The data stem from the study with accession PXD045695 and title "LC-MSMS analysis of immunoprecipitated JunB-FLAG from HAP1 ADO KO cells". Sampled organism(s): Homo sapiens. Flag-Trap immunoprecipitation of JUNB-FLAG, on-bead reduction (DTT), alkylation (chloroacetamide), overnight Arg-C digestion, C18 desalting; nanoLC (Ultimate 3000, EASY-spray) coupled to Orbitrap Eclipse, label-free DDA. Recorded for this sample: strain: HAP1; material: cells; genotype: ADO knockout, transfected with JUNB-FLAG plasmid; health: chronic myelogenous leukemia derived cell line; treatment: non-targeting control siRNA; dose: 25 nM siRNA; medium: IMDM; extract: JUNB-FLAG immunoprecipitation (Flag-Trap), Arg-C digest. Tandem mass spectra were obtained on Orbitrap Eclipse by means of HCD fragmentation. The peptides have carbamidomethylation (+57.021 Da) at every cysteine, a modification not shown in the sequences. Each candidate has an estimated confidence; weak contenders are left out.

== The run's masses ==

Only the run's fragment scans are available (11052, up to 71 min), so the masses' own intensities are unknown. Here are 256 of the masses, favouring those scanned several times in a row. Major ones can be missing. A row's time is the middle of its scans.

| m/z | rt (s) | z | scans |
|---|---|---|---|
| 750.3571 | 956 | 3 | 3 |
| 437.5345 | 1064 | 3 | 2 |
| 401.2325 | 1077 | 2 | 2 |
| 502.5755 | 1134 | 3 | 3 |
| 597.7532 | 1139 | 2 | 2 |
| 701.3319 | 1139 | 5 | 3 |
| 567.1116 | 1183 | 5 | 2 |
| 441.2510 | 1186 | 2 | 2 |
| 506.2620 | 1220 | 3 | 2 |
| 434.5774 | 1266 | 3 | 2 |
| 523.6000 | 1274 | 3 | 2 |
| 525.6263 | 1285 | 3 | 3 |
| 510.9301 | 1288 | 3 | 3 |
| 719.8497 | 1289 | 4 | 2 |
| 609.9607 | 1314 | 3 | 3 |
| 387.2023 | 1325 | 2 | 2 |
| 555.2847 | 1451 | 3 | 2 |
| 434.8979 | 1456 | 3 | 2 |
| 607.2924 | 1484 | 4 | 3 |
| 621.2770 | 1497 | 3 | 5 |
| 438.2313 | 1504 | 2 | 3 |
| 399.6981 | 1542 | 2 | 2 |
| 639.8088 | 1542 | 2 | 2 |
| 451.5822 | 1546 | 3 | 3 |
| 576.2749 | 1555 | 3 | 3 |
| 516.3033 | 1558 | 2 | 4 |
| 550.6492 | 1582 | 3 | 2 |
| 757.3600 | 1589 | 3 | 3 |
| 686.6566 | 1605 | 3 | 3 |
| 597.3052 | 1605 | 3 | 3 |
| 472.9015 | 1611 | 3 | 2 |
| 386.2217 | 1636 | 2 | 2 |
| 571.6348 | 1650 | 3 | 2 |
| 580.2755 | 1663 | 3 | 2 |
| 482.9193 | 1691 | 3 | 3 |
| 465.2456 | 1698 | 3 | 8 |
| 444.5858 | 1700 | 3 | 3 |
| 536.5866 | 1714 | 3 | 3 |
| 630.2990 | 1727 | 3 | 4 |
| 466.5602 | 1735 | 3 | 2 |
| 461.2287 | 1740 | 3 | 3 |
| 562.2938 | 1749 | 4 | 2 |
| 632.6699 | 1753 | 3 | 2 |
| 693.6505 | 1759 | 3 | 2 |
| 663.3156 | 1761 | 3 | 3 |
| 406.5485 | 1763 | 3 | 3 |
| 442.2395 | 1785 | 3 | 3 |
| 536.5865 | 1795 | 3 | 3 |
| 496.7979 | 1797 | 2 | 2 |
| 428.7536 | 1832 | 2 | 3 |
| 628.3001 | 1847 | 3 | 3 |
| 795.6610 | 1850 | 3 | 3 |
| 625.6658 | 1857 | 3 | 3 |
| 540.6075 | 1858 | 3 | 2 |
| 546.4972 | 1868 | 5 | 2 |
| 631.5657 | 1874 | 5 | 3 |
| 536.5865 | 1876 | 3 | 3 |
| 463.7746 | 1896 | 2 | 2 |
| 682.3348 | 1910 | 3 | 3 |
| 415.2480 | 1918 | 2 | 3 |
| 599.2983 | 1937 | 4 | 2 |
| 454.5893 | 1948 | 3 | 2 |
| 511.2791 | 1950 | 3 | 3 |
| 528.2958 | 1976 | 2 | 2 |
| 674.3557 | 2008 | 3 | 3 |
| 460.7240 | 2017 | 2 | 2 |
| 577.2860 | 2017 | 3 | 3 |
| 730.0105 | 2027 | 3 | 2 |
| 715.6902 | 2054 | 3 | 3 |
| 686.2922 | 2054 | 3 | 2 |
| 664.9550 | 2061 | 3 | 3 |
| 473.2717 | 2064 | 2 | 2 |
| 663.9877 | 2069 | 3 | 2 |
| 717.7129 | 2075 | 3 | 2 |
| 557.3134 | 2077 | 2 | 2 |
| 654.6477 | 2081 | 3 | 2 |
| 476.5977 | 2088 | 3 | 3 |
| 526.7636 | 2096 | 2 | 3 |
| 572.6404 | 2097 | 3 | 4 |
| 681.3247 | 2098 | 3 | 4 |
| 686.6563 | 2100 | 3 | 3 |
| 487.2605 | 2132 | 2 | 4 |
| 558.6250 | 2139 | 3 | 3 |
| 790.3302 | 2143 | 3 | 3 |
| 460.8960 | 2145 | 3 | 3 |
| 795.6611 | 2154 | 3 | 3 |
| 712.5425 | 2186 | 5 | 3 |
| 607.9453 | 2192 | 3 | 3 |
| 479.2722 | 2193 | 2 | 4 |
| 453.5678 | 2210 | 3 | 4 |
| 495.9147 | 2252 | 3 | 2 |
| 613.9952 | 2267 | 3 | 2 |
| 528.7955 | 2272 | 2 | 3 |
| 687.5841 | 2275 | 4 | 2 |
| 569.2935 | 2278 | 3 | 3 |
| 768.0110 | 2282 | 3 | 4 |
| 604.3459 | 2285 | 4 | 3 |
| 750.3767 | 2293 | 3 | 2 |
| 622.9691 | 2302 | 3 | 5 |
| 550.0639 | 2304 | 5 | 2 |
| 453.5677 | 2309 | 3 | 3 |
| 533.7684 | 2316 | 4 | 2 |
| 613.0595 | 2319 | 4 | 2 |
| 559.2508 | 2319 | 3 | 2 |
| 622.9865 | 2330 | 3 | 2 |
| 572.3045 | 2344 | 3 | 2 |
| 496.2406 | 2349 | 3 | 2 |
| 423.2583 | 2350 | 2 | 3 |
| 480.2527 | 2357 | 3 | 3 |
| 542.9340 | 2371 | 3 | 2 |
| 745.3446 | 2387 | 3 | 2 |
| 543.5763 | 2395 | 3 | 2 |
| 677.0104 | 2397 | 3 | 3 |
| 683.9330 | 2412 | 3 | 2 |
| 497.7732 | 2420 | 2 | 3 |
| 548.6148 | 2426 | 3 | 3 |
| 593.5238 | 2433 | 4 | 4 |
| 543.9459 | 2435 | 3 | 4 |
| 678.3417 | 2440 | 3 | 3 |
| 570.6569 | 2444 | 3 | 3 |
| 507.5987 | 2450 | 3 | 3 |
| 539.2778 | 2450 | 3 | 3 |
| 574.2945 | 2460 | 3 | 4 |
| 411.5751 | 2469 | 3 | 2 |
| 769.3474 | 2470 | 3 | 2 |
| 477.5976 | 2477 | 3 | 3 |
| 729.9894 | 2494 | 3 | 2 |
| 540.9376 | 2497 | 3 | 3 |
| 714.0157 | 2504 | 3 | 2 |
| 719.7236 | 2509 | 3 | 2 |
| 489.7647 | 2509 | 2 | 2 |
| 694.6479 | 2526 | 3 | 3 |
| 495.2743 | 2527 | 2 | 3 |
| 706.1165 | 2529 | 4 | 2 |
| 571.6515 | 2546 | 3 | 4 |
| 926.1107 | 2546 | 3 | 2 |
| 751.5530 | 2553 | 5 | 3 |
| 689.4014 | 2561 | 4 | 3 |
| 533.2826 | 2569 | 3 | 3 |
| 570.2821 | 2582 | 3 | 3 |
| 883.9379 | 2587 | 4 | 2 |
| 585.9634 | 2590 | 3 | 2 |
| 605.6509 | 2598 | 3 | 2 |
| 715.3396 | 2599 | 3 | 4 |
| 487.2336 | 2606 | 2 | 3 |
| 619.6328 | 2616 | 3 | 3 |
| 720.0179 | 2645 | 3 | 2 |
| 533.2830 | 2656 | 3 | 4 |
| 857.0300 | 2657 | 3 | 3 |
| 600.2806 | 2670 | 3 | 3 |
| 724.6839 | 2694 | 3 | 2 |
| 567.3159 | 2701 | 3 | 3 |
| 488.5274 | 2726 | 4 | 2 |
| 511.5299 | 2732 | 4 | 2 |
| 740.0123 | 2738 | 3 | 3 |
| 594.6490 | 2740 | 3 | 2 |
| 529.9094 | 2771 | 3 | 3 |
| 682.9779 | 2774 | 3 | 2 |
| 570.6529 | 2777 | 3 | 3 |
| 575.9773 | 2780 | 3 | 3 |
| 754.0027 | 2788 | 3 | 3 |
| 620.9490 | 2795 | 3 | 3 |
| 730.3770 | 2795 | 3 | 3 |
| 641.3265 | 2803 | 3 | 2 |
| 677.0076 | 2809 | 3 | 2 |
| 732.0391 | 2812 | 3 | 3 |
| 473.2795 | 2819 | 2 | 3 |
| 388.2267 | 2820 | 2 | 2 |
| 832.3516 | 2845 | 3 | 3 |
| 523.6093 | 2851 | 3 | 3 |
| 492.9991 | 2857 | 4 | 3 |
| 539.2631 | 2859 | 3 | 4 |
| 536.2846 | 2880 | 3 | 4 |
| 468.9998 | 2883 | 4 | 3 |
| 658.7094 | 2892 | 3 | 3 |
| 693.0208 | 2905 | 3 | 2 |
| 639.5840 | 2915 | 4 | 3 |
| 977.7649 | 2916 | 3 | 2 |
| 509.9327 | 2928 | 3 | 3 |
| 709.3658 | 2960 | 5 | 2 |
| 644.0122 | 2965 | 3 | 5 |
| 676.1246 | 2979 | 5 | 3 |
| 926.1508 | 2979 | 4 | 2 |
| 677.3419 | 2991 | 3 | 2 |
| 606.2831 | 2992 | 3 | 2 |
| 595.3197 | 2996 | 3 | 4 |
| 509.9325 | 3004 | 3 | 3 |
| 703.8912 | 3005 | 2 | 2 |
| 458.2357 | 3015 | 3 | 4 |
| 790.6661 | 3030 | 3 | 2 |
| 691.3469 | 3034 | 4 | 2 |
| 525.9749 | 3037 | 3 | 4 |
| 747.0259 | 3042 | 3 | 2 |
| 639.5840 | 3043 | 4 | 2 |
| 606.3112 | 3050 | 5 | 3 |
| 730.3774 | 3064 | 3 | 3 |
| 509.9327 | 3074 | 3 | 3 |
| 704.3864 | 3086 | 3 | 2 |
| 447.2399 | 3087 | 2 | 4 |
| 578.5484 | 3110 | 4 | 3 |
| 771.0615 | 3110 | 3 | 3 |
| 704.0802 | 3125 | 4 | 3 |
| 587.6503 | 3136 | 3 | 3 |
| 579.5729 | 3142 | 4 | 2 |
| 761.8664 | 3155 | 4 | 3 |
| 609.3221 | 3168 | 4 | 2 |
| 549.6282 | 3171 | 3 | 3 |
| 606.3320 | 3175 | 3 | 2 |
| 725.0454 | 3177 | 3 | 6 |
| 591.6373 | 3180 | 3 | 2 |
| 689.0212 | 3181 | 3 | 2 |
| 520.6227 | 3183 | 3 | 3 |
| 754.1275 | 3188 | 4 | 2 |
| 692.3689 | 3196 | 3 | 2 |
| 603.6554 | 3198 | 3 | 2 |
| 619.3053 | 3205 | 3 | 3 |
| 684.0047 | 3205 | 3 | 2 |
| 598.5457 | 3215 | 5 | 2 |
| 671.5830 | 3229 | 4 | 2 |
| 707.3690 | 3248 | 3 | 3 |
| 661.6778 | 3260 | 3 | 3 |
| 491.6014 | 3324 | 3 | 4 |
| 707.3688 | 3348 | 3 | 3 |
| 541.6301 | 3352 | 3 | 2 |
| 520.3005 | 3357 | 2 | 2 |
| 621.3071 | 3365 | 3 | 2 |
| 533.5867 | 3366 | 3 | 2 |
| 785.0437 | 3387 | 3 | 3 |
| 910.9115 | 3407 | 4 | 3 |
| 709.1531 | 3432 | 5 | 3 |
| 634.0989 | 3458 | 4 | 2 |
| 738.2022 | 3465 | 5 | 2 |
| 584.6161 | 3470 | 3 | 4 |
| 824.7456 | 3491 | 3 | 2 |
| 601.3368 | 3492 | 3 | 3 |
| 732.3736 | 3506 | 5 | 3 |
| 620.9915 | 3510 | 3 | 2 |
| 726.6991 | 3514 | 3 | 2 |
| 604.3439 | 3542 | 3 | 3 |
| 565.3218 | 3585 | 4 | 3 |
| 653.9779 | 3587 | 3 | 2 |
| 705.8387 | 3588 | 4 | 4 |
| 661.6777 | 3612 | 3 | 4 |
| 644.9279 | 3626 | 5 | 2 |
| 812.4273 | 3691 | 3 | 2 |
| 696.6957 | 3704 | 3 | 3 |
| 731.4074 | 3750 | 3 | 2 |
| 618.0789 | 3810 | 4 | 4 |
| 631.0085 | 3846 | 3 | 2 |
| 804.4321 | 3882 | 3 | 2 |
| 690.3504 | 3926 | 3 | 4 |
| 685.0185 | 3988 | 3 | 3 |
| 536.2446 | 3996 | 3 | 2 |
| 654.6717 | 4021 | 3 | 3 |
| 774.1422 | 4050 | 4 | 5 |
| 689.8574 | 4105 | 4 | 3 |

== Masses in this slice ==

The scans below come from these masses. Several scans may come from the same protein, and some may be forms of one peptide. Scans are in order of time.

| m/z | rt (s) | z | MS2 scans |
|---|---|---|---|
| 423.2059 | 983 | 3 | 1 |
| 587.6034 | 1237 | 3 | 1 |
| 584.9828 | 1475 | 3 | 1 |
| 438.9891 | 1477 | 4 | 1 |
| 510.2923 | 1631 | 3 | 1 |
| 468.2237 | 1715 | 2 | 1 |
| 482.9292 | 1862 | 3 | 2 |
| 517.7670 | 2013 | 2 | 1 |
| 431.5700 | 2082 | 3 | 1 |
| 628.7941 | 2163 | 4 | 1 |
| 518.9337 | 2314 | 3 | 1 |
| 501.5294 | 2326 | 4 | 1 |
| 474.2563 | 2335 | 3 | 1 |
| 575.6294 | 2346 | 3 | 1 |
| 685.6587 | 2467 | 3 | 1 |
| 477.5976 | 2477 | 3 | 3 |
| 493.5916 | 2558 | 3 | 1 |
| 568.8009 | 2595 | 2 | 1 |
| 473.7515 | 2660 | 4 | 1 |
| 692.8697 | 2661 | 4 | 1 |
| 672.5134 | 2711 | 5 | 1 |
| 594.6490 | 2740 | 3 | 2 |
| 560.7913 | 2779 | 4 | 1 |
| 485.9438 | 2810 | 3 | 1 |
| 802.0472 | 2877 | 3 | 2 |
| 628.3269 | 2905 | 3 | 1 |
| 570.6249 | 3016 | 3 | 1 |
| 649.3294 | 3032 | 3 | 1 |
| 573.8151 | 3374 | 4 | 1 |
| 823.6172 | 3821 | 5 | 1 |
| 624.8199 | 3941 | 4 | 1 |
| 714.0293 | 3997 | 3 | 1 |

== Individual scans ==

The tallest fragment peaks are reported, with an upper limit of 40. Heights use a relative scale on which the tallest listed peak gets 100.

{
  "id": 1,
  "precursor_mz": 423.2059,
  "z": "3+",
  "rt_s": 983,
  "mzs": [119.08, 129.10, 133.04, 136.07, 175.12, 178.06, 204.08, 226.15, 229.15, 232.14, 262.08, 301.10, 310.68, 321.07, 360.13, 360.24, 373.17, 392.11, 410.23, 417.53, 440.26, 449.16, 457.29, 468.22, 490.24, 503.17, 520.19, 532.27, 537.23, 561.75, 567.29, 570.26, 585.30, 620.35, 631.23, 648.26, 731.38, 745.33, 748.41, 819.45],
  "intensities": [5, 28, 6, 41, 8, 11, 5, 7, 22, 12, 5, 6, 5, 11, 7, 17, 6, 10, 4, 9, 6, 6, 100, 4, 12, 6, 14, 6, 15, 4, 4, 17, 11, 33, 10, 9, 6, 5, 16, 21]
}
Match: KCCAQYPKGR (0.99)
Ions assigned: 457.29 y4 | 136.07 immonium Y | 620.35 y5 | 229.15 y4^2+ | 819.45 y7 | 570.26 y9^2+ | 360.24 y3 | 748.41 y6 | 490.24 y8^2+ | 232.14 y2 | 321.07 int(CC) | 631.23 b5-NH3 | 392.11 int(CCA) | 417.53 precursor-NH3^3+ | 648.26 b5 | 175.12 y1 | 360.13 int(CAQ) | 226.15 int(PK) | 503.17 b4-NH3 | 133.04 immonium C(cam) | 731.38 y6-NH3 | 449.16 b3 | 440.26 y4-NH3 | 310.68 y5^2+ | 561.75 y9-NH3^2+ | 410.23 y7^2+

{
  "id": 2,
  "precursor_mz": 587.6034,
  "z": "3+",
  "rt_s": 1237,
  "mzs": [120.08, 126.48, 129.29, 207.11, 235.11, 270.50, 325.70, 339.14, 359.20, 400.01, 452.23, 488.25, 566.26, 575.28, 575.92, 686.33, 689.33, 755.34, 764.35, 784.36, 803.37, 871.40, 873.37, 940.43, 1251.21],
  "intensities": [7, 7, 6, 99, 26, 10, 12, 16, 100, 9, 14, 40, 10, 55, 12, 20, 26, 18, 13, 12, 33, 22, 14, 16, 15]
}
Match: SFNSHINASNNSEPSR (0.99)
Ions assigned: 359.20 y3 | 207.11 a2 | 575.28 y5 | 488.25 y4 | 803.37 y7 | 235.11 b2 | 689.33 y6 | 871.40 b8 | 686.33 b6 | 755.34 y14-NH3^2+ | 940.43 b9-H2O | 339.14 int(NSH) | 452.23 int(NSHI) | 873.37 y8-NH3 | 120.08 immonium F

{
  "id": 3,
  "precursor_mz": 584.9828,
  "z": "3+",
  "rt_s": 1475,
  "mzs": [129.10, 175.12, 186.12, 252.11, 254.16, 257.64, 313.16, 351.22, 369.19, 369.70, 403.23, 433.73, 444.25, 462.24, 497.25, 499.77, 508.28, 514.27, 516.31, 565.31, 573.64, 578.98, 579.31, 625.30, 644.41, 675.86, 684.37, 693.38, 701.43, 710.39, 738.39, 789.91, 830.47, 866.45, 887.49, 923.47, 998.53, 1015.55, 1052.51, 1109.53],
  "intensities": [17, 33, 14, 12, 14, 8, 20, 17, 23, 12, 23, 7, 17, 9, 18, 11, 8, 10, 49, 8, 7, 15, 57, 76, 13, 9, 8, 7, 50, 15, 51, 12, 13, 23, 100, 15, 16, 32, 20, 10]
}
Match: RPDQQLQGEGKIIDR (0.99)
Ions assigned: 887.49 y8 | 625.30 b5 | 579.31 precursor-NH3^3+ | 738.39 b6 | 701.43 y6 | 516.31 y4 | 175.12 y1 | 1015.55 y9 | 369.19 b3 | 866.45 b7 | 403.23 y3 | 1052.51 b9 | 313.16 b5^2+ | 497.25 b4 | 351.22 y6^2+ | 444.25 y8^2+ | 998.53 y9-NH3 | 710.39 a6 | 578.98 precursor-H2O^3+ | 923.47 b8 | 254.16 b2 | 186.12 int(GK) | 830.47 y7 | 644.41 y5 | 369.70 b6^2+ | 789.91 b14^2+ | 499.77 y9-NH3^2+ | 1109.53 b10 | 675.86 b12^2+ | 462.24 b8^2+ | 684.37 y12-NH3^2+ | 508.28 y9^2+ | 433.73 b7^2+

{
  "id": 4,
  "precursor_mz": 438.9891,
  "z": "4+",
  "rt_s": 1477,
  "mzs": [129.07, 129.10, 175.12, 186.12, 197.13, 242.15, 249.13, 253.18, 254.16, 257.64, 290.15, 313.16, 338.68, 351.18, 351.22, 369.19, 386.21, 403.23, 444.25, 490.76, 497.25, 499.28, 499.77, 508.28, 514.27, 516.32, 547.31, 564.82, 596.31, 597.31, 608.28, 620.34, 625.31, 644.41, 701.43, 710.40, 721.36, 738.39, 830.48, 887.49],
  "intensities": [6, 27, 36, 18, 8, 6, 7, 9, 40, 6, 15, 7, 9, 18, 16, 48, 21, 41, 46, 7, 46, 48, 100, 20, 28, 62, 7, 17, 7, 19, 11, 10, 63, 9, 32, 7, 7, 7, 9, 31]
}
Same neutral mass as scan 3, at another charge and at about the same time. Recurring here: scan 3's y4, y5, y6, y6^2+, y7, y8, y8^2+ and y9^2+.
Match: RPDQQLQGEGKIIDR (0.99)
Ions assigned: 499.77 y9-NH3^2+ | 625.31 b5 | 516.32 y4 | 499.28 y9-H2O^2+ | 369.19 b3 | 497.25 b4 | 444.25 y8^2+ | 403.23 y3 | 254.16 b2 | 175.12 y1 | 701.43 y6 | 887.49 y8 | 508.28 y9^2+ | 597.31 a5 | 351.18 b3-H2O | 186.12 int(GK) | 564.82 y10^2+ | 351.22 y6^2+ | 290.15 y2 | 608.28 b5-NH3 | 620.34 y11-NH3^2+ | 830.48 y7 | 644.41 y5 | 738.39 b6 | 249.13 b4^2+ | 710.40 a6 | 313.16 b5^2+ | 721.36 b6-NH3 | 242.15 int(QL)

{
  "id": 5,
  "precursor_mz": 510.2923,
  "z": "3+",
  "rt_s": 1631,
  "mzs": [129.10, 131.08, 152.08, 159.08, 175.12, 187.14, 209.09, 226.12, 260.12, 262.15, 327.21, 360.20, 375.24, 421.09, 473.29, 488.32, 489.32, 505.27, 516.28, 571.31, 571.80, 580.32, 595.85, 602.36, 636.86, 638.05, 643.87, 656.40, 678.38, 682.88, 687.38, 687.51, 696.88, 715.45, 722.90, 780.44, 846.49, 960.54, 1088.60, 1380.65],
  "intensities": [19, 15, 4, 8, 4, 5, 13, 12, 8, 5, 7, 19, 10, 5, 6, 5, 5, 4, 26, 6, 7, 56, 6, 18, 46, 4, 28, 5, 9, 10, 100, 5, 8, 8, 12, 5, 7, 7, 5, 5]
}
Match: NKPTKNMINIISR (0.99)
Ions assigned: 643.87 y11^2+ | 602.36 y5 | 226.12 b2-NH3 | 375.24 y3 | 715.45 y6 | 960.54 y8 | 327.21 int(KPT) | 846.49 y7 | 488.32 y4 | 262.15 y2 | 175.12 y1

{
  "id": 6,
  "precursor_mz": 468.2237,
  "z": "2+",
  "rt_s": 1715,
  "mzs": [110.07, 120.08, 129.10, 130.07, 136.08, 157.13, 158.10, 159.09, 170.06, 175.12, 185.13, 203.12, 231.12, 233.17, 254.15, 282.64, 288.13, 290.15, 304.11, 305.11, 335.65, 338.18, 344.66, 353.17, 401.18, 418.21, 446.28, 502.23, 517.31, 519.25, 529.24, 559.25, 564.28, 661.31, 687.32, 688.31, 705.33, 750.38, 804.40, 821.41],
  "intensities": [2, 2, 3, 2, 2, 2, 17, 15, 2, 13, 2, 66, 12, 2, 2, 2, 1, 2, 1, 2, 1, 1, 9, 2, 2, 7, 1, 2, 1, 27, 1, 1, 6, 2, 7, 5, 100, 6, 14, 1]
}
Match: MVWTQDR (0.99)
Ions assigned: 705.33 y5 | 203.12 a2 | 519.25 y4 | 159.09 immonium W | 804.40 y6 | 175.12 y1 | 231.12 b2 | 344.66 y5-NH3^2+ | 687.32 y5-H2O | 418.21 y3 | 688.31 y5-NH3 | 401.18 y3-NH3 | 502.23 y4-NH3 | 290.15 y2 | 353.17 y5^2+ | 288.13 int(WT)

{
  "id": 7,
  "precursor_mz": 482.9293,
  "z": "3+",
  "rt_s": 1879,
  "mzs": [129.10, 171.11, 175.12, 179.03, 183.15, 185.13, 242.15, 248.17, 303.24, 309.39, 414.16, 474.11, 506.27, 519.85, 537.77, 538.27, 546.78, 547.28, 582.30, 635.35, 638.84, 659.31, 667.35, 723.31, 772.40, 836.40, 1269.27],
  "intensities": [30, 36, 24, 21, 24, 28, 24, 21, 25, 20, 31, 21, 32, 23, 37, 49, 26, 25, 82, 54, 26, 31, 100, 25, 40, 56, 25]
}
Match: LGLAQKLM(ox)DQASR (0.99)
Ions assigned: 667.35 y12^2+ | 582.30 y10^2+ | 836.40 y7 | 635.35 y12-CH4SO^2+ | 538.27 y9-NH3^2+ | 772.40 y7-CH4SO | 537.77 y9-H2O^2+ | 171.11 b2 | 659.31 y6-CH4SO | 185.13 int(LA) | 546.78 y9^2+ | 638.84 y11^2+ | 723.31 y6 | 242.15 int(GLA) | 175.12 y1

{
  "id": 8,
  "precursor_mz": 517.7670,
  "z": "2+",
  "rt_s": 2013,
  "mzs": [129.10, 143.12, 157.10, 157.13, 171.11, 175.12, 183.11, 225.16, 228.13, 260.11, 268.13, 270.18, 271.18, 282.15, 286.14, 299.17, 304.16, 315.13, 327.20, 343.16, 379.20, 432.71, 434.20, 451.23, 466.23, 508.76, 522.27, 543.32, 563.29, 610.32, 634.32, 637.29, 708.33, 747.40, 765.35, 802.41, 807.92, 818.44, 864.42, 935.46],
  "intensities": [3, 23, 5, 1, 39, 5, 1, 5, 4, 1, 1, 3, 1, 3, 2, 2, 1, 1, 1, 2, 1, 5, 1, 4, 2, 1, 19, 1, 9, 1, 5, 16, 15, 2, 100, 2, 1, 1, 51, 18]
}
Match: VAVGADAFER (0.99)
Ions assigned: 765.35 y7 | 864.42 y8 | 171.11 b2 | 143.12 a2 | 522.27 y4 | 935.46 y9 | 637.29 y5 | 708.33 y6 | 157.10 int(VG) | 175.12 y1 | 432.71 y8^2+ | 451.23 y3 | 228.13 int(AVG) | 270.18 b3 | 129.10 int(VG-CO) | 299.17 int(AVGA) | 343.16 int(VGAD) | 304.16 y2 | 327.20 b4 | 434.20 y3-NH3 | 315.13 int(GADA) | 508.76 precursor-H2O^2+

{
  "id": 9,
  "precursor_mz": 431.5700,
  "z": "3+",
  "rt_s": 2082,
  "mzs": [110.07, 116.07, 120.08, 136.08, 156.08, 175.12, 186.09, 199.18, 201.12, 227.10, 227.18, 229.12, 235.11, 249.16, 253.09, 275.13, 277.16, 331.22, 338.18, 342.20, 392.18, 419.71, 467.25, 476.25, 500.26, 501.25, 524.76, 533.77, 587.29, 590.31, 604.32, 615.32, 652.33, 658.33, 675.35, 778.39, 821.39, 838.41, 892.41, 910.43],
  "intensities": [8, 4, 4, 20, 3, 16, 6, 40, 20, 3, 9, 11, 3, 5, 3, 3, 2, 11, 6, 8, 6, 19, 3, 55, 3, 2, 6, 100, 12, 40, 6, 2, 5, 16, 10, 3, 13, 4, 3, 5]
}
Match: LLDLYASGERR (0.99)
Ions assigned: 533.77 y9^2+ | 476.25 y8^2+ | 199.18 a2 | 590.31 y10^2+ | 136.08 immonium Y | 201.12 int(LD-CO) | 419.71 y7^2+ | 658.33 y6-NH3 | 175.12 y1 | 821.39 y7-NH3 | 587.29 y5-NH3 | 229.12 int(LD) | 331.22 y2 | 675.35 y6 | 227.18 b2 | 342.20 b3 | 524.76 y9-H2O^2+ | 338.18 y6^2+ | 604.32 y5 | 392.18 int(DLY) | 249.16 int(LY-CO) | 838.41 y7 | 500.26 y4-NH3 | 235.11 int(YA) | 467.25 y8-H2O^2+ | 277.16 int(LY)

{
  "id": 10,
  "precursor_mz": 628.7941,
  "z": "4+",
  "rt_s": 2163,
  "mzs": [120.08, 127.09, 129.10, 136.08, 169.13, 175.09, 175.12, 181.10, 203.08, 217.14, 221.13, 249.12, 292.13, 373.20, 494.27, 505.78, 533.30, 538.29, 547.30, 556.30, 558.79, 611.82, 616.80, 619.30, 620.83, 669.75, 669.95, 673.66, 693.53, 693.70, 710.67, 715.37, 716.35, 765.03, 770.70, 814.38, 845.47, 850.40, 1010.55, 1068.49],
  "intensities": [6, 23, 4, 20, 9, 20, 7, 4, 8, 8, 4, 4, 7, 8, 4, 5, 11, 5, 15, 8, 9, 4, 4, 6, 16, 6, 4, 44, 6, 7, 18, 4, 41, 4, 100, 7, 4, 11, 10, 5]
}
Match: AMYQYRPQNEDELELREGDR (0.99)
Ions assigned: 770.70 y18^3+ | 673.66 y16^3+ | 716.35 y17^3+ | 136.08 immonium Y | 175.09 a2 | 850.40 y14^2+ | 558.79 y9^2+ | 373.20 y6^2+ | 203.08 b2 | 814.38 y19^3+ | 292.13 int(YQ) | 175.12 y1 | 619.30 y15^3+ | 494.27 y8^2+

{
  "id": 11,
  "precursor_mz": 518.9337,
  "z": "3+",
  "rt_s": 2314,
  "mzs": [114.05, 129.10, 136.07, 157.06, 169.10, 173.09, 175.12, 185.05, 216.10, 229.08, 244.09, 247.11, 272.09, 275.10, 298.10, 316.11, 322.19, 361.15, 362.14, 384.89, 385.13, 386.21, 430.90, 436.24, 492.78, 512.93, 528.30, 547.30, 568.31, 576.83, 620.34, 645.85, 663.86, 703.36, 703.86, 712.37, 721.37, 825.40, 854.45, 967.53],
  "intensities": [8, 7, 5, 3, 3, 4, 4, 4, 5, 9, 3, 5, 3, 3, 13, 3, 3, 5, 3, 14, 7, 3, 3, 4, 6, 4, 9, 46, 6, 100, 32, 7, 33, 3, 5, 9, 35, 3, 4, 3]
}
Match: (ac)-ADSSPALSLREGGPR (0.99)
Ions assigned: 576.83 y11^2+ | 721.37 y14^2+ | 663.86 y13^2+ | 620.34 y12^2+ | 298.10 b3-H2O | 528.30 y10^2+ | 712.37 y14-H2O^2+ | 229.08 b2 | 114.05 b1 | 385.13 b4-H2O | 568.31 y11-NH3^2+ | 492.78 y9^2+ | 854.45 y8-NH3 | 436.24 y8^2+ | 512.93 precursor-H2O^3+ | 175.12 y1 | 967.53 y9-NH3 | 386.21 y4 | 244.09 int(EGG) | 169.10 int(PA) | 316.11 b3

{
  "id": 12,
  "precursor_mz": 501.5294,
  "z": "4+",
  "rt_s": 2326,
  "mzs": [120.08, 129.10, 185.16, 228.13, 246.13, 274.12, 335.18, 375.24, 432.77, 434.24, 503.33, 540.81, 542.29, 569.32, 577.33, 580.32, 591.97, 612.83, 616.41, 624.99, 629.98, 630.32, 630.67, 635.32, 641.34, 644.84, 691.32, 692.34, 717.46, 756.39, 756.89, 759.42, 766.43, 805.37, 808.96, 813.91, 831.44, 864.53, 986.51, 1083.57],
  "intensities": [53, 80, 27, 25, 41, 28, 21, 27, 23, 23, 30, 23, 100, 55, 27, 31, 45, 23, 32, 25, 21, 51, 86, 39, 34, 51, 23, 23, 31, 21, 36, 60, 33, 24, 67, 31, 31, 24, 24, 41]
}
Match: ICIVTKEGIREETVSLR (0.90)
Ions assigned: 630.67 y16^3+ | 808.96 y14^2+ | 759.42 y13^2+ | 569.32 b5-H2O | 644.84 y11^2+ | 246.13 a2 | 756.89 b13-NH3^2+ | 641.34 b11-H2O^2+ | 580.32 y10^2+ | 274.12 b2 | 577.33 y15^3+ | 375.24 y3 | 756.39 b13-H2O^2+

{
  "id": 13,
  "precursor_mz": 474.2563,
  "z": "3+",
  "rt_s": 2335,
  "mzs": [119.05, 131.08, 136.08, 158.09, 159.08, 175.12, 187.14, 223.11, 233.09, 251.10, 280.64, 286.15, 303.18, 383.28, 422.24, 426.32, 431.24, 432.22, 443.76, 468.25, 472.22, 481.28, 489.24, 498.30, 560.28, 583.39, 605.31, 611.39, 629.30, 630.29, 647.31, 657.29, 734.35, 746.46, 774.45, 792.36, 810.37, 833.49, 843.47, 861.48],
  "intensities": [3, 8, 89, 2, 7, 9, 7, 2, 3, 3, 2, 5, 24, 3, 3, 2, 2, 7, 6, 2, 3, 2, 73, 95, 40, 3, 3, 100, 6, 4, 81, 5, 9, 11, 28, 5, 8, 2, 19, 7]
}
Match: RLLDLYSAGEQR (0.99)
Ions assigned: 611.39 b5 | 498.30 b4 | 136.08 immonium Y | 647.31 y6 | 489.24 y4 | 560.28 y5 | 774.45 b6 | 303.18 y2 | 843.47 b7-H2O | 746.46 a6 | 175.12 y1 | 131.08 int(SA-CO) | 810.37 y7 | 861.48 b7 | 432.22 y3 | 159.08 int(SA) | 629.30 y6-H2O | 792.36 y7-H2O | 286.15 y2-NH3 | 630.29 y6-NH3 | 383.28 b3 | 233.09 int(YS-H2O) | 472.22 y4-NH3 | 251.10 int(YS) | 583.39 a5 | 422.24 b7-H2O^2+ | 481.28 b4-NH3 | 833.49 a7 | 431.24 b7^2+ | 468.25 precursor-H2O^3+ | 280.64 y5^2+ | 158.09 y1-NH3 | 223.11 int(YS-CO)

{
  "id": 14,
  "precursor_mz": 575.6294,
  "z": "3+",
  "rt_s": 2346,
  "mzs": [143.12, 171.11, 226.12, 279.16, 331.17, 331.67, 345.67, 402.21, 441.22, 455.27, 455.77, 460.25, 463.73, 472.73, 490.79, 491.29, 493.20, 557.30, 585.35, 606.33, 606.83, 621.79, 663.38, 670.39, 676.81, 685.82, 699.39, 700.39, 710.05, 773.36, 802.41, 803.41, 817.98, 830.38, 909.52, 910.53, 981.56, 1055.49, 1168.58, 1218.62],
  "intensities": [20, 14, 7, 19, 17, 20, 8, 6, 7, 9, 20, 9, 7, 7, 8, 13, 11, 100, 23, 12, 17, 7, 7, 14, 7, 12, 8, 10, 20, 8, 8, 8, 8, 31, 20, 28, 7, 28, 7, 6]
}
Match: LRLCDDGPQLPTSPR (0.90)
Ions assigned: 557.30 y5 | 830.38 b7 | 1055.49 b9 | 279.16 y5^2+ | 670.39 y6 | 460.25 y4 | 773.36 b6 | 1168.58 b10

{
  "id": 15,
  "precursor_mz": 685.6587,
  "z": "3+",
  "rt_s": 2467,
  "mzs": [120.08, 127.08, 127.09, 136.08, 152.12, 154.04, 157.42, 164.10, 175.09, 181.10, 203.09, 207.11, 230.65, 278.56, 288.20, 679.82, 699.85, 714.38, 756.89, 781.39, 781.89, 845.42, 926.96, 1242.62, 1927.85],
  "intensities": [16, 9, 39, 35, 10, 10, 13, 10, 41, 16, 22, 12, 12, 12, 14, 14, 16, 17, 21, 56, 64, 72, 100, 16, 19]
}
Match: AMYQYRPQNEDELELR (0.90)
Ions assigned: 926.96 y14^2+ | 845.42 y13^2+ | 781.89 y12^2+ iso1 | 781.39 y12^2+ | 175.09 a2 | 136.08 immonium Y | 203.09 b2 | 699.85 y11^2+ | 1242.62 y10 | 288.20 y2

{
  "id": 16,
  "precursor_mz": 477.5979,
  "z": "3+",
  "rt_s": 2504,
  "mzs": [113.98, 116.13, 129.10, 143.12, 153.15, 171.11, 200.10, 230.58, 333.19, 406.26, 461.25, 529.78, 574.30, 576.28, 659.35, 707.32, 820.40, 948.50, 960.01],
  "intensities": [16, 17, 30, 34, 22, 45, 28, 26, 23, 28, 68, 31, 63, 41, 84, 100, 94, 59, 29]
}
Compared with scan 7, the neutral mass is about 15.99 Da lighter. Recurring here: that scan's b2. Moved by the same mass, divided by the ion's charge: that scan's y6 to 707.32, y7 to 820.40, y10^2+ to 574.30, y12^2+ to 659.35.
Match: LGLAQKLMDQASR (0.99)
Ions assigned: 707.32 y6 | 820.40 y7 | 659.35 y12^2+ | 461.25 y4 | 574.30 y10^2+ | 948.50 y8 | 171.11 b2 | 576.28 y5 | 143.12 a2 | 529.78 y9-H2O^2+ | 200.10 int(AQ) | 333.19 y3

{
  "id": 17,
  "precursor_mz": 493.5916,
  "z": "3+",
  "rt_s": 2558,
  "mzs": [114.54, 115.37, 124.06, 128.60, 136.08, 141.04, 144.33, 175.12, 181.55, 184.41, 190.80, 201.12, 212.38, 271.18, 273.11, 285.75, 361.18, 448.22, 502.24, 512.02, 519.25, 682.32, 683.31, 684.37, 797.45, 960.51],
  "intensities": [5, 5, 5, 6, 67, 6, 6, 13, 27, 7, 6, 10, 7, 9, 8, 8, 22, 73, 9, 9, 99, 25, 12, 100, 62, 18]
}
Match: ADRLLDLYASGER (0.99)
Ions assigned: 684.37 b6 | 519.25 y5 | 448.22 y4 | 136.08 immonium Y | 797.45 b7 | 682.32 y6 | 361.18 y3 | 960.51 b8 | 175.12 y1

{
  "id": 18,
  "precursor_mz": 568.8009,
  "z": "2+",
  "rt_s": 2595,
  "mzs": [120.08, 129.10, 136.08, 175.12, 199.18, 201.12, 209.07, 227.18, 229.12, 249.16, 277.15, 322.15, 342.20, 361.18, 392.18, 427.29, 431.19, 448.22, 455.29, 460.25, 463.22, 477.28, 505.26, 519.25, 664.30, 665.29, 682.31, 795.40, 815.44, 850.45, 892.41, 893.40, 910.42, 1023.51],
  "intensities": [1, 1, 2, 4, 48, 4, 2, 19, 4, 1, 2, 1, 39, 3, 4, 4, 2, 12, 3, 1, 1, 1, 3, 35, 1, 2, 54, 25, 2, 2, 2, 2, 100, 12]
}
Against scan 9, this peptide measures about 156.10 Da lighter. The peaks in common include that scan's b2, b3 and y1. Moved by the same mass: scan 9's y5 to 448.22 (y4 here), y6 to 519.25 (y5 here), y7 to 682.31 (y6 here).
Match: LLDLYASGER (0.99)
Ions assigned: 910.42 y8 | 682.31 y6 | 199.18 a2 | 342.20 b3 | 519.25 y5 | 795.40 y7 | 227.18 b2 | 448.22 y4 | 1023.51 y9 | 175.12 y1 | 427.29 a4 | 229.12 int(LD) | 201.12 int(LD-CO) | 392.18 int(DLY) | 361.18 y3 | 455.29 b4 | 505.26 int(LDLY) | 136.08 immonium Y | 893.40 y8-NH3 | 892.41 y8-H2O | 431.19 y4-NH3 | 665.29 y6-NH3 | 277.15 int(LY) | 249.16 int(LY-CO) | 664.30 y6-H2O | 463.22 int(DLYA)

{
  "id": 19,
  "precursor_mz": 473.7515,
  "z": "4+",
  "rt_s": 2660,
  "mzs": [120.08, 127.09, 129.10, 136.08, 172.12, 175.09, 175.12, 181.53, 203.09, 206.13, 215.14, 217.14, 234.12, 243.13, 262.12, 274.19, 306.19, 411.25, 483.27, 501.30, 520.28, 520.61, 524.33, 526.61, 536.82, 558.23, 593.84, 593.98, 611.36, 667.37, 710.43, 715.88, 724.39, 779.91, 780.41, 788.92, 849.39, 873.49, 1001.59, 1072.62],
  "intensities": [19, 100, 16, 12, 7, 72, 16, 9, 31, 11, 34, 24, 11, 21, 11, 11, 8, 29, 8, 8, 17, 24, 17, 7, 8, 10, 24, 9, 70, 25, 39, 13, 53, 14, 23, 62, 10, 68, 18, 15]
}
Match: AMIENFNAKYVSLHVR (0.99)
Ions assigned: 175.09 a2 | 611.36 y5 | 873.49 y7 | 788.92 y13^2+ | 724.39 y12^2+ | 710.43 y6 | 215.14 int(IE-CO) | 203.09 b2 | 411.25 y3 | 667.37 y11^2+ | 593.84 y10^2+ | 780.41 y13-NH3^2+ | 243.13 int(IE) | 120.08 immonium F | 1001.59 y8 | 524.33 y4 | 175.12 y1 | 1072.62 y9 | 779.91 y13-H2O^2+ | 715.88 y12-NH3^2+ | 136.08 immonium Y | 262.12 int(NF) | 274.19 y2 | 206.13 y3^2+ | 234.12 int(NF-CO) | 536.82 y9^2+ | 306.19 y5^2+ | 501.30 y8^2+ | 483.27 y12^3+

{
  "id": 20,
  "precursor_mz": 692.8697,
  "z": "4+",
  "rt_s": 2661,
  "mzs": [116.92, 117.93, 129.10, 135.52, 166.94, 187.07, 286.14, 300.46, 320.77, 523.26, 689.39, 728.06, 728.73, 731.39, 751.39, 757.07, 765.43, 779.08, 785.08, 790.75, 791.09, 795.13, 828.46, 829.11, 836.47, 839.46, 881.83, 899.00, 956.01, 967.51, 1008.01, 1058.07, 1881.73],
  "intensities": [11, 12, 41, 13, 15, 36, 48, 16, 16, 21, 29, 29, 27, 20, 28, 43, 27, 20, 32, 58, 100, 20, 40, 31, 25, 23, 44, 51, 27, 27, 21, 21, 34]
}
Match: DAVITSNGTLPDKYKYIQTLRESR (0.90)
Ions assigned: 791.09 y20^3+ iso1 | 790.75 y20^3+ | 899.00 y14^2+ | 286.14 b3 | 757.07 y19^3+ | 828.46 y21^3+ | 187.07 b2 | 728.06 y18^3+

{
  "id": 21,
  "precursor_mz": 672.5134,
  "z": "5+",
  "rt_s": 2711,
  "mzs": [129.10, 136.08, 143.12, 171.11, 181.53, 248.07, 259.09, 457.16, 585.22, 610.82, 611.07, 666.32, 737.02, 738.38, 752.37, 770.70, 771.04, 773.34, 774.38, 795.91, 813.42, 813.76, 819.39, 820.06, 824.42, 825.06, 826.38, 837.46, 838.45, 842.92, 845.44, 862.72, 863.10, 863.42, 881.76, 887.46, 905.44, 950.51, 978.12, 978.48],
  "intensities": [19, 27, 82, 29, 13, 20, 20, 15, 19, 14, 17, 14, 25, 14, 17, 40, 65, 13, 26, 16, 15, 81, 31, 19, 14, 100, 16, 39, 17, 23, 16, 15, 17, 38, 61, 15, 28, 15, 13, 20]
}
Match: AVEETDAGLYTCNLHHHYCHLYESLAVR (0.90)
Ions assigned: 825.06 y19^3+ | 143.12 a2 | 771.04 y18^3+ iso1 | 881.76 y21^3+ | 770.70 y18^3+ | 837.46 y7 | 171.11 b2 | 905.44 y22^3+ | 136.08 immonium Y | 774.38 y12^2+ | 737.02 y17^3+ | 842.92 y13^2+ | 259.09 int(EE) | 773.34 b8

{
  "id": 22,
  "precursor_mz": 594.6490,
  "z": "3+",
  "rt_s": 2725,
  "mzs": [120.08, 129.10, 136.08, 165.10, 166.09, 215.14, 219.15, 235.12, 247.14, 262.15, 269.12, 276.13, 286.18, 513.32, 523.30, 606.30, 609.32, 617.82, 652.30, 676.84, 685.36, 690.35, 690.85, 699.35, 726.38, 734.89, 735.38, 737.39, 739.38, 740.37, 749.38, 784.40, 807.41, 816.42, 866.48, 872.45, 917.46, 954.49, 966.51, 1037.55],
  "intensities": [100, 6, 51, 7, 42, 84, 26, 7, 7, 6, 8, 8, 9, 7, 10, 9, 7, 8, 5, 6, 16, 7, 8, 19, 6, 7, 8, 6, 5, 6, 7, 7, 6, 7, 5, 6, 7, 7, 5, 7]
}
Match: RTQKFGTFPGNYVAPV (0.90)
Ions assigned: 120.08 immonium F | 215.14 y2 | 136.08 immonium Y | 699.35 b12^2+ | 286.18 y3 | 690.85 b12-NH3^2+ | 617.82 b11^2+ | 269.12 int(PGN) | 816.42 y8 | 784.40 b14^2+ | 609.32 b11-NH3^2+ | 690.35 b12-H2O^2+ | 740.37 b13-NH3^2+ | 966.51 b8

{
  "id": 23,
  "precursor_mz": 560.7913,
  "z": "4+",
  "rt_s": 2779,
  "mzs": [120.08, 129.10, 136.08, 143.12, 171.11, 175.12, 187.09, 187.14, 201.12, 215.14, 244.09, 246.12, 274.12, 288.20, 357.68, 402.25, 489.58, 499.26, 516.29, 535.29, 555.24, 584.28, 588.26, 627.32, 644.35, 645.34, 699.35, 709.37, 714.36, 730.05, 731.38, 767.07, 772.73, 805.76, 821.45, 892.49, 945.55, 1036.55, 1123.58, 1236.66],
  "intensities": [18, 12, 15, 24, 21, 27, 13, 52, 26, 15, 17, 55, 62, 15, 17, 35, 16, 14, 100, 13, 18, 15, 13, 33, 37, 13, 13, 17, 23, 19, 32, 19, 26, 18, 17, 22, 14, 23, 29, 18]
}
Match: SWSPKDKFSYIGLSQNNLR (0.90)
Ions assigned: 516.29 y4 | 274.12 b2 | 246.12 a2 | 644.35 y5 | 402.25 y3 | 627.32 y5-NH3 | 731.38 y6 | 175.12 y1 | 201.12 int(LS) | 143.12 int(IG-CO) | 714.36 y6-NH3 | 171.11 int(IG) | 120.08 immonium F | 357.68 y6-NH3^2+ | 136.08 immonium Y | 288.20 y2 | 499.26 y4-NH3

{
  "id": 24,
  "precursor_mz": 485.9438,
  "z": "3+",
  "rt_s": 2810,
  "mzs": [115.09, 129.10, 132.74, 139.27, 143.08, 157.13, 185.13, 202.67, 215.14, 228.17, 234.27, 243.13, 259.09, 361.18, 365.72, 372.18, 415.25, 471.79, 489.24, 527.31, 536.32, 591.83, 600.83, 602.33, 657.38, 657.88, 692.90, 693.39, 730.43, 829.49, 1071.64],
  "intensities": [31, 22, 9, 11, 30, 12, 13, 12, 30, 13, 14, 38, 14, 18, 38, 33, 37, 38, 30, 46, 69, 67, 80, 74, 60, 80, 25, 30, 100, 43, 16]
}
Match: AALEELVKLQGER (0.99)
Ions assigned: 730.43 y6 | 657.88 y11^2+ iso1 | 600.83 y10^2+ | 602.33 y5 | 536.32 y9^2+ | 591.83 y10-H2O^2+ | 657.38 y11^2+ | 527.31 y9-H2O^2+ | 829.49 y7 | 471.79 y8^2+ | 243.13 int(LE) | 365.72 y6^2+ | 415.25 y7^2+ | 372.18 int(LEE) | 115.09 a2 | 489.24 y4 | 143.08 b2 | 215.14 int(LE-CO) | 692.90 y12^2+ | 361.18 y3 | 259.09 int(EE) | 185.13 int(AL) | 228.17 a3 | 157.13 int(AL-CO)

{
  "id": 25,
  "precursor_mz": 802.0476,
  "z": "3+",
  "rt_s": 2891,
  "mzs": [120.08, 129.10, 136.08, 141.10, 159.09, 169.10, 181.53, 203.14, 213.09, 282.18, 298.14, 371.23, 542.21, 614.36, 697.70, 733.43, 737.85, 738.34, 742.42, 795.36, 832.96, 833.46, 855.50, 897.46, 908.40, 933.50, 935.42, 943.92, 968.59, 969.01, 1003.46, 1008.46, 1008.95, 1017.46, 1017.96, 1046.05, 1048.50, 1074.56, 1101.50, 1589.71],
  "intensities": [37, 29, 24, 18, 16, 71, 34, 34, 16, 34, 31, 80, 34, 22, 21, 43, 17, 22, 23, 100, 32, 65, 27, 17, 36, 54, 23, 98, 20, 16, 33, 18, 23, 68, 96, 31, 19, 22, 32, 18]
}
Match: GSRTDKSSASAPDVDDPEAFPALA (0.90)
Ions assigned: 795.36 b16^2+ | 943.92 b19^2+ | 1017.96 b20^2+ iso1 | 371.23 y4 | 169.10 int(AP) | 1017.46 b20^2+ | 120.08 immonium F | 908.40 b18^2+ | 203.14 y2 | 542.21 int(PDVDD) | 282.18 int(PAL) | 1101.50 b22^2+ | 298.14 int(PEA) | 1008.95 b20-NH3^2+ | 935.42 b19-NH3^2+ | 1048.50 b11 | 141.10 int(AP-CO) | 1008.46 b20-H2O^2+ | 1589.71 b16 | 737.85 b15^2+ | 213.09 int(PD)

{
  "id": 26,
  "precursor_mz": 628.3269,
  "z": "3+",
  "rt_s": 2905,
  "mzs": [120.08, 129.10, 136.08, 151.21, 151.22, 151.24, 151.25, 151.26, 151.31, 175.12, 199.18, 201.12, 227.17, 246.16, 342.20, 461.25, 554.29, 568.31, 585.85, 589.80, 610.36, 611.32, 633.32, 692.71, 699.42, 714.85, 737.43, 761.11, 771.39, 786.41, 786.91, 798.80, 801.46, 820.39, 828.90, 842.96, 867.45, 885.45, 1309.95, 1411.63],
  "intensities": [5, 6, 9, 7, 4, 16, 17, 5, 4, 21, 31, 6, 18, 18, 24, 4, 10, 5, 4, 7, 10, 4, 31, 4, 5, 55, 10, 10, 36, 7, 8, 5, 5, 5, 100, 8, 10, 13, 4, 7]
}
Match: LLDLYSAGEQRVYEAR (0.99)
Ions assigned: 828.90 y14^2+ | 714.85 y12^2+ | 771.39 y13^2+ | 199.18 a2 | 633.32 y11^2+ | 342.20 b3 | 175.12 y1 | 227.17 b2 | 246.16 y2 | 885.45 y15^2+ | 554.29 y9^2+ | 136.08 immonium Y | 589.80 y10^2+ | 820.39 y14-NH3^2+ | 461.25 y7^2+

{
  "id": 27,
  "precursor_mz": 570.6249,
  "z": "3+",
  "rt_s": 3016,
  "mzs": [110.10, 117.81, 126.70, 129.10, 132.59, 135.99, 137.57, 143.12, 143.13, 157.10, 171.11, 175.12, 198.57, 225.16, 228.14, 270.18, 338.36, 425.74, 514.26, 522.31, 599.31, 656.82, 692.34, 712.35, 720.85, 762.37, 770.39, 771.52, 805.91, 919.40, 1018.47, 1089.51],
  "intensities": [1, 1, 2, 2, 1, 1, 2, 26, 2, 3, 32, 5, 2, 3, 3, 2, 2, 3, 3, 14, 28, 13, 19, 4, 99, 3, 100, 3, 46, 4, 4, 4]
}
Against scan 8, the neutral mass is about 675.33 Da heavier. Shared peaks include scan 8's b2, b3 and y1. Shifted by that mass, divided by the ion's charge: scan 8's y8^2+ to 770.39 (y14^2+ here).
Match: VAVGADAFERGDFSLR (0.99)
Ions assigned: 770.39 y14^2+ | 720.85 y13^2+ | 805.91 y15^2+ | 171.11 b2 | 599.31 y10^2+ | 143.12 a2 | 692.34 y12^2+ | 522.31 y4 | 656.82 y11^2+ | 175.12 y1 | 712.35 y13-NH3^2+ | 228.14 int(AVG) | 425.74 y7^2+ | 157.10 int(VG) | 270.18 b3 | 129.10 int(VG-CO)

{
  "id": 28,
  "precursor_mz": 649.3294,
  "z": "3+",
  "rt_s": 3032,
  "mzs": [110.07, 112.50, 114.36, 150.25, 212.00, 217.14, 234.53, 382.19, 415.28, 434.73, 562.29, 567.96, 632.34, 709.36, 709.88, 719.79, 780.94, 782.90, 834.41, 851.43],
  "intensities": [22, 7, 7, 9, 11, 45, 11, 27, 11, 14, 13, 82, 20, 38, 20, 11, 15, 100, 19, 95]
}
Match: MIHFGRELQAMSEQLR (0.90)
Ions assigned: 782.90 y13^2+ | 851.43 y14^2+ | 567.96 y14^3+ | 217.14 a2 | 709.36 y12^2+ | 382.19 b3 | 110.07 immonium H | 632.34 y5 | 834.41 y7

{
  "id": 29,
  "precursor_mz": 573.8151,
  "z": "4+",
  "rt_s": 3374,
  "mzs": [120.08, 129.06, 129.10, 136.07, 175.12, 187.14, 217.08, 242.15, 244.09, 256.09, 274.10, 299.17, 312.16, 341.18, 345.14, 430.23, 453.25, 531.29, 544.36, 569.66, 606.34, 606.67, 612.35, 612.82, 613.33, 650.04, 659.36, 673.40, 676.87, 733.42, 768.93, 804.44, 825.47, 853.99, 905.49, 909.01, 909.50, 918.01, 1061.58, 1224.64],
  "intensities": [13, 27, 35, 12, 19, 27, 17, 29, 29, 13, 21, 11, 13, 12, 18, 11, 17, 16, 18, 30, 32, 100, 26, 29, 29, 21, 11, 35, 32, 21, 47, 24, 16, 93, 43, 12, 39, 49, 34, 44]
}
Match: AGDTLQGIALKYGVTMEQIKR (0.99)
Ions assigned: 853.99 y15^2+ | 918.01 y16^2+ | 768.93 y13^2+ | 1224.64 y10 | 905.49 y7 | 909.50 y16-NH3^2+ | 673.40 y5 | 1061.58 y9 | 676.87 y11^2+ | 569.66 y15^3+ | 244.09 b3 | 242.15 int(LQ) | 613.33 y10^2+ iso1 | 612.82 y10^2+ | 129.06 b2 | 612.35 y16^3+ | 804.44 y6 | 274.10 int(GDT) | 733.42 y12^2+ | 650.04 y17^3+ | 175.12 y1 | 544.36 y4 | 345.14 b4 | 453.25 y7^2+ | 217.08 int(DT) | 531.29 y9^2+ | 825.47 y14^2+ | 256.09 int(GDT-H2O) | 909.01 y16-H2O^2+ | 136.07 immonium Y | 299.17 int(LQG)

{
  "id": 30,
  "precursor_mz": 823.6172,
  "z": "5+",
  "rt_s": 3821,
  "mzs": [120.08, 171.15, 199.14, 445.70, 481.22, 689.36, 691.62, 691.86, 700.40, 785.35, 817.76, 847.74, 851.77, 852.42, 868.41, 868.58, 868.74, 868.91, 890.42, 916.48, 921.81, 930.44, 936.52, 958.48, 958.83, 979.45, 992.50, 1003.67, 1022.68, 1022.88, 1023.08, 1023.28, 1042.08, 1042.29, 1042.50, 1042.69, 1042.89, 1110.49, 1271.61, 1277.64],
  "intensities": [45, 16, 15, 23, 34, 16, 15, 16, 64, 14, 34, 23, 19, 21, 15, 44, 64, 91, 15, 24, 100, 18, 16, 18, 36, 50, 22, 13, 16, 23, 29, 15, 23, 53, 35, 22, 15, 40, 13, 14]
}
Match: DSFKAGGSASAMLQPLLDNQVGFKNMQNVEHVPLSLDR (0.60)
Ions assigned: 921.81 y24^3+ | 700.40 y6 | 979.45 b11 | 120.08 immonium F | 1110.49 b12 | 481.22 b11-H2O^2+ | 445.70 b10-H2O^2+ | 992.50 y17^2+ | 851.77 y22^3+ | 936.52 y8

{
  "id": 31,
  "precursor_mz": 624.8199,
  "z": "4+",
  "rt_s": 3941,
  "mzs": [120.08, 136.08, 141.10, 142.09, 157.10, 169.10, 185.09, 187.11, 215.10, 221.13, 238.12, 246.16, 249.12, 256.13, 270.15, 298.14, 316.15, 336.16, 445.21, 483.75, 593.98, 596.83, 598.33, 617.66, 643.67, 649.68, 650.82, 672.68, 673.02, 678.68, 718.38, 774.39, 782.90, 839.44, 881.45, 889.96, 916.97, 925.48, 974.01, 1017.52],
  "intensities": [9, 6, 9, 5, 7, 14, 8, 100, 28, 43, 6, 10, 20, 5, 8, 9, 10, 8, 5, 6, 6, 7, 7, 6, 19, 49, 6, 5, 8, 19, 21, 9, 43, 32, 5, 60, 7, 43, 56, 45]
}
Match: DVTFSPATIENELIKFCREAR (0.99)
Ions assigned: 187.11 a2 | 889.96 y14^2+ | 974.01 y16^2+ | 649.68 y16^3+ | 1017.52 y17^2+ | 221.13 int(TF-CO) | 782.90 y12^2+ | 925.48 y15^2+ | 839.44 y13^2+ | 215.10 b2 | 718.38 y11^2+ | 249.12 int(TF) | 678.68 y17^3+ | 169.10 int(PA) | 246.16 y2 | 316.15 b3 | 298.14 b3-H2O | 774.39 y12-NH3^2+ | 120.08 immonium F | 141.10 int(PA-CO) | 270.15 int(PAT) | 185.09 int(SP) | 336.16 int(TFS) | 596.83 y9^2+ | 157.10 int(SP-CO) | 916.97 y15-NH3^2+ | 238.12 int(SPA-H2O) | 483.75 y7^2+ | 256.13 int(SPA) | 881.45 y14-NH3^2+ | 445.21 b4-H2O

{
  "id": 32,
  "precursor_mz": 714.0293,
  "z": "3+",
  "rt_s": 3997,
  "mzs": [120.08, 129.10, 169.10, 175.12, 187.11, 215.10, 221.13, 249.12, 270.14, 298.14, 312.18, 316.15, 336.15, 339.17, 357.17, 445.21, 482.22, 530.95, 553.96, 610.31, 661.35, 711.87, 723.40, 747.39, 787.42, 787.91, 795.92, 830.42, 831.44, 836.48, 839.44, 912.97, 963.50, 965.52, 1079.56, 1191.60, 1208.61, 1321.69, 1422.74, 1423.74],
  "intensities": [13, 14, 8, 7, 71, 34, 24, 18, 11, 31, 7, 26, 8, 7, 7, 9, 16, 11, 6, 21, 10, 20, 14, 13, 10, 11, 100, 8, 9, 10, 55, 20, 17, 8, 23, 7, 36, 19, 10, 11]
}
Relative to scan 31, this peptide measures about 356.18 Da lighter. Shared peaks include that scan's b2 and b3. Shifted by that mass, divided by the ion's charge: that scan's y13^2+ to 661.35 (y10^2+ here), y14^2+ to 711.87 (y11^2+ here), y15^2+ to 747.39 (y12^2+ here), y16^2+ to 795.92 (y13^2+ here), y17^2+ to 839.44 (y14^2+ here).
Match: DVTFSPATIENELIKFCR (0.99)
Ions assigned: 795.92 y13^2+ | 187.11 a2 | 839.44 y14^2+ | 1208.61 y9 | 215.10 b2 | 298.14 b3-H2O | 316.15 b3 | 221.13 int(TF-CO) | 1079.56 y8 | 610.31 y4 | 711.87 y11^2+ | 912.97 y15^2+ | 1321.69 y10 | 249.12 int(TF) | 963.50 y16^2+ | 482.22 y3 | 723.40 y5 | 120.08 immonium F | 747.39 y12^2+ | 1423.74 y11 iso1 | 270.14 int(PAT) | 836.48 y6 | 1422.74 y11 | 661.35 y10^2+ | 445.21 b4-H2O | 336.15 int(TFS) | 169.10 int(PA) | 830.42 y14-H2O^2+ | 965.52 y7 | 357.17 int(IEN) | 339.17 int(IEN-H2O) | 175.12 y1

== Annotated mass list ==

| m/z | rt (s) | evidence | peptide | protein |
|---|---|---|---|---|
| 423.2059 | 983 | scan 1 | KCCAQYPKGR | CMC4 |
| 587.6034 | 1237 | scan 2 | SFNSHINASNNSEPSR | MASTL |
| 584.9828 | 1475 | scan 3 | RPDQQLQGEGKIIDR | SERBP1 |
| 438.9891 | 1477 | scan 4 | RPDQQLQGEGKIIDR | SERBP1 |
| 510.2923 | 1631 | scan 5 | NKPTKNMINIISR | RARS1 |
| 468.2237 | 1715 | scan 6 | MVWTQDR | MXRA8 |
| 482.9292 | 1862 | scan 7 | LGLAQKLM(ox)DQASR | NAA10 (or a close relative) |
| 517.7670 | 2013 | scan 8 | VAVGADAFER | MXRA8 |
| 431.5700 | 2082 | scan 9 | LLDLYASGERR | MXRA8 |
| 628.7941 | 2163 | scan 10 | AMYQYRPQNEDELELREGDR | SORBS3 |
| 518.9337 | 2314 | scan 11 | (ac)-ADSSPALSLREGGPR | LYSMD2 |
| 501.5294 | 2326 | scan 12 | ICIVTKEGIREETVSLR | PSMB1 |
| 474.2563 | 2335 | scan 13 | RLLDLYSAGEQR | MXRA8 |
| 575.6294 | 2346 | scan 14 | LRLCDDGPQLPTSPR | SORBS3 |
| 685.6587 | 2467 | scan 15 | AMYQYRPQNEDELELR | SORBS3 |
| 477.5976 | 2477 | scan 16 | LGLAQKLMDQASR | NAA10 (or a close relative) |
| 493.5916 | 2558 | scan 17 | ADRLLDLYASGER | MXRA8 |
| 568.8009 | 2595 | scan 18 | LLDLYASGER | MXRA8 |
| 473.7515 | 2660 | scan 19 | AMIENFNAKYVSLHVR | NAA10 (or a close relative) |
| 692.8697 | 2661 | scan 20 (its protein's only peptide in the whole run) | DAVITSNGTLPDKYKYIQTLRESR | AASS (rests on one peptide) |
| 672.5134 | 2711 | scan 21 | AVEETDAGLYTCNLHHHYCHLYESLAVR | MXRA8 |
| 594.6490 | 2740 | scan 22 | RTQKFGTFPGNYVAPV | SORBS3 |
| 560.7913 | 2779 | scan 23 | SWSPKDKFSYIGLSQNNLR | RANBP9 |
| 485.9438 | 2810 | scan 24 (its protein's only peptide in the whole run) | AALEELVKLQGER | HARS1 (rests on one peptide) |
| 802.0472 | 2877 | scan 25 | GSRTDKSSASAPDVDDPEAFPALA | SERBP1 |
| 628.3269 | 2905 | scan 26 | LLDLYSAGEQRVYEAR | MXRA8 |
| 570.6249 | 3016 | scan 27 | VAVGADAFERGDFSLR | MXRA8 |
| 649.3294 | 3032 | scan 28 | MIHFGRELQAMSEQLR | RANBP9 |
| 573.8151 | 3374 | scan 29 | AGDTLQGIALKYGVTMEQIKR | LYSMD2 |
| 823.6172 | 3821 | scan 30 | DSFKAGGSASAMLQPLLDNQVGFKNMQNVEHVPLSLDR (uncertain) | PSMB1, if the peptide is right |
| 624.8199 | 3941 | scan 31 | DVTFSPATIENELIKFCREAR | MANF |
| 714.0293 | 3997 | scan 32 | DVTFSPATIENELIKFCR | MANF |

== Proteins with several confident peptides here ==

- Scans 3, 4 and 25: 2 peptides of SERPINE1 mRNA-binding protein 1 (SERBP1, Q8NC51). These scans cover residues 112-126 and 385-408 of its 408 residues.
- Scans 6, 8, 9, 13, 17, 18, 21, 26 and 27: 9 peptides of Matrix remodeling-associated protein 8 (MXRA8, Q9BRK3). These scans cover residues 59-65, 87-103, 126-153, 219-232 and 243-258 of its 442 residues.
- Scans 7, 16 and 19: 2 peptides of N-alpha-acetyltransferase 10 (NAA10, P41227). These scans cover residues 84-112 of its 235 residues. Each could also come from a close relative.
- Scans 10, 14, 15 and 22: 4 peptides of Vinexin (SORBS3, O60504). These scans cover residues 518-532, 619-638 and 656-671 of its 671 residues.
- Scans 11 and 29: 2 peptides of LysM and putative peptidoglycan-binding domain-containing protein 2 (LYSMD2, Q8IV50). These scans cover residues 2-16 and 77-97 of its 215 residues.
- Scans 23 and 28: 2 peptides of Ran-binding protein 9 (RANBP9, Q96S59). These scans cover residues 168-186 and 620-635 of its 729 residues.
- Scans 31 and 32: 2 peptides of Mesencephalic astrocyte-derived neurotrophic factor (MANF, P55145). These scans cover residues 48-68 of its 182 residues.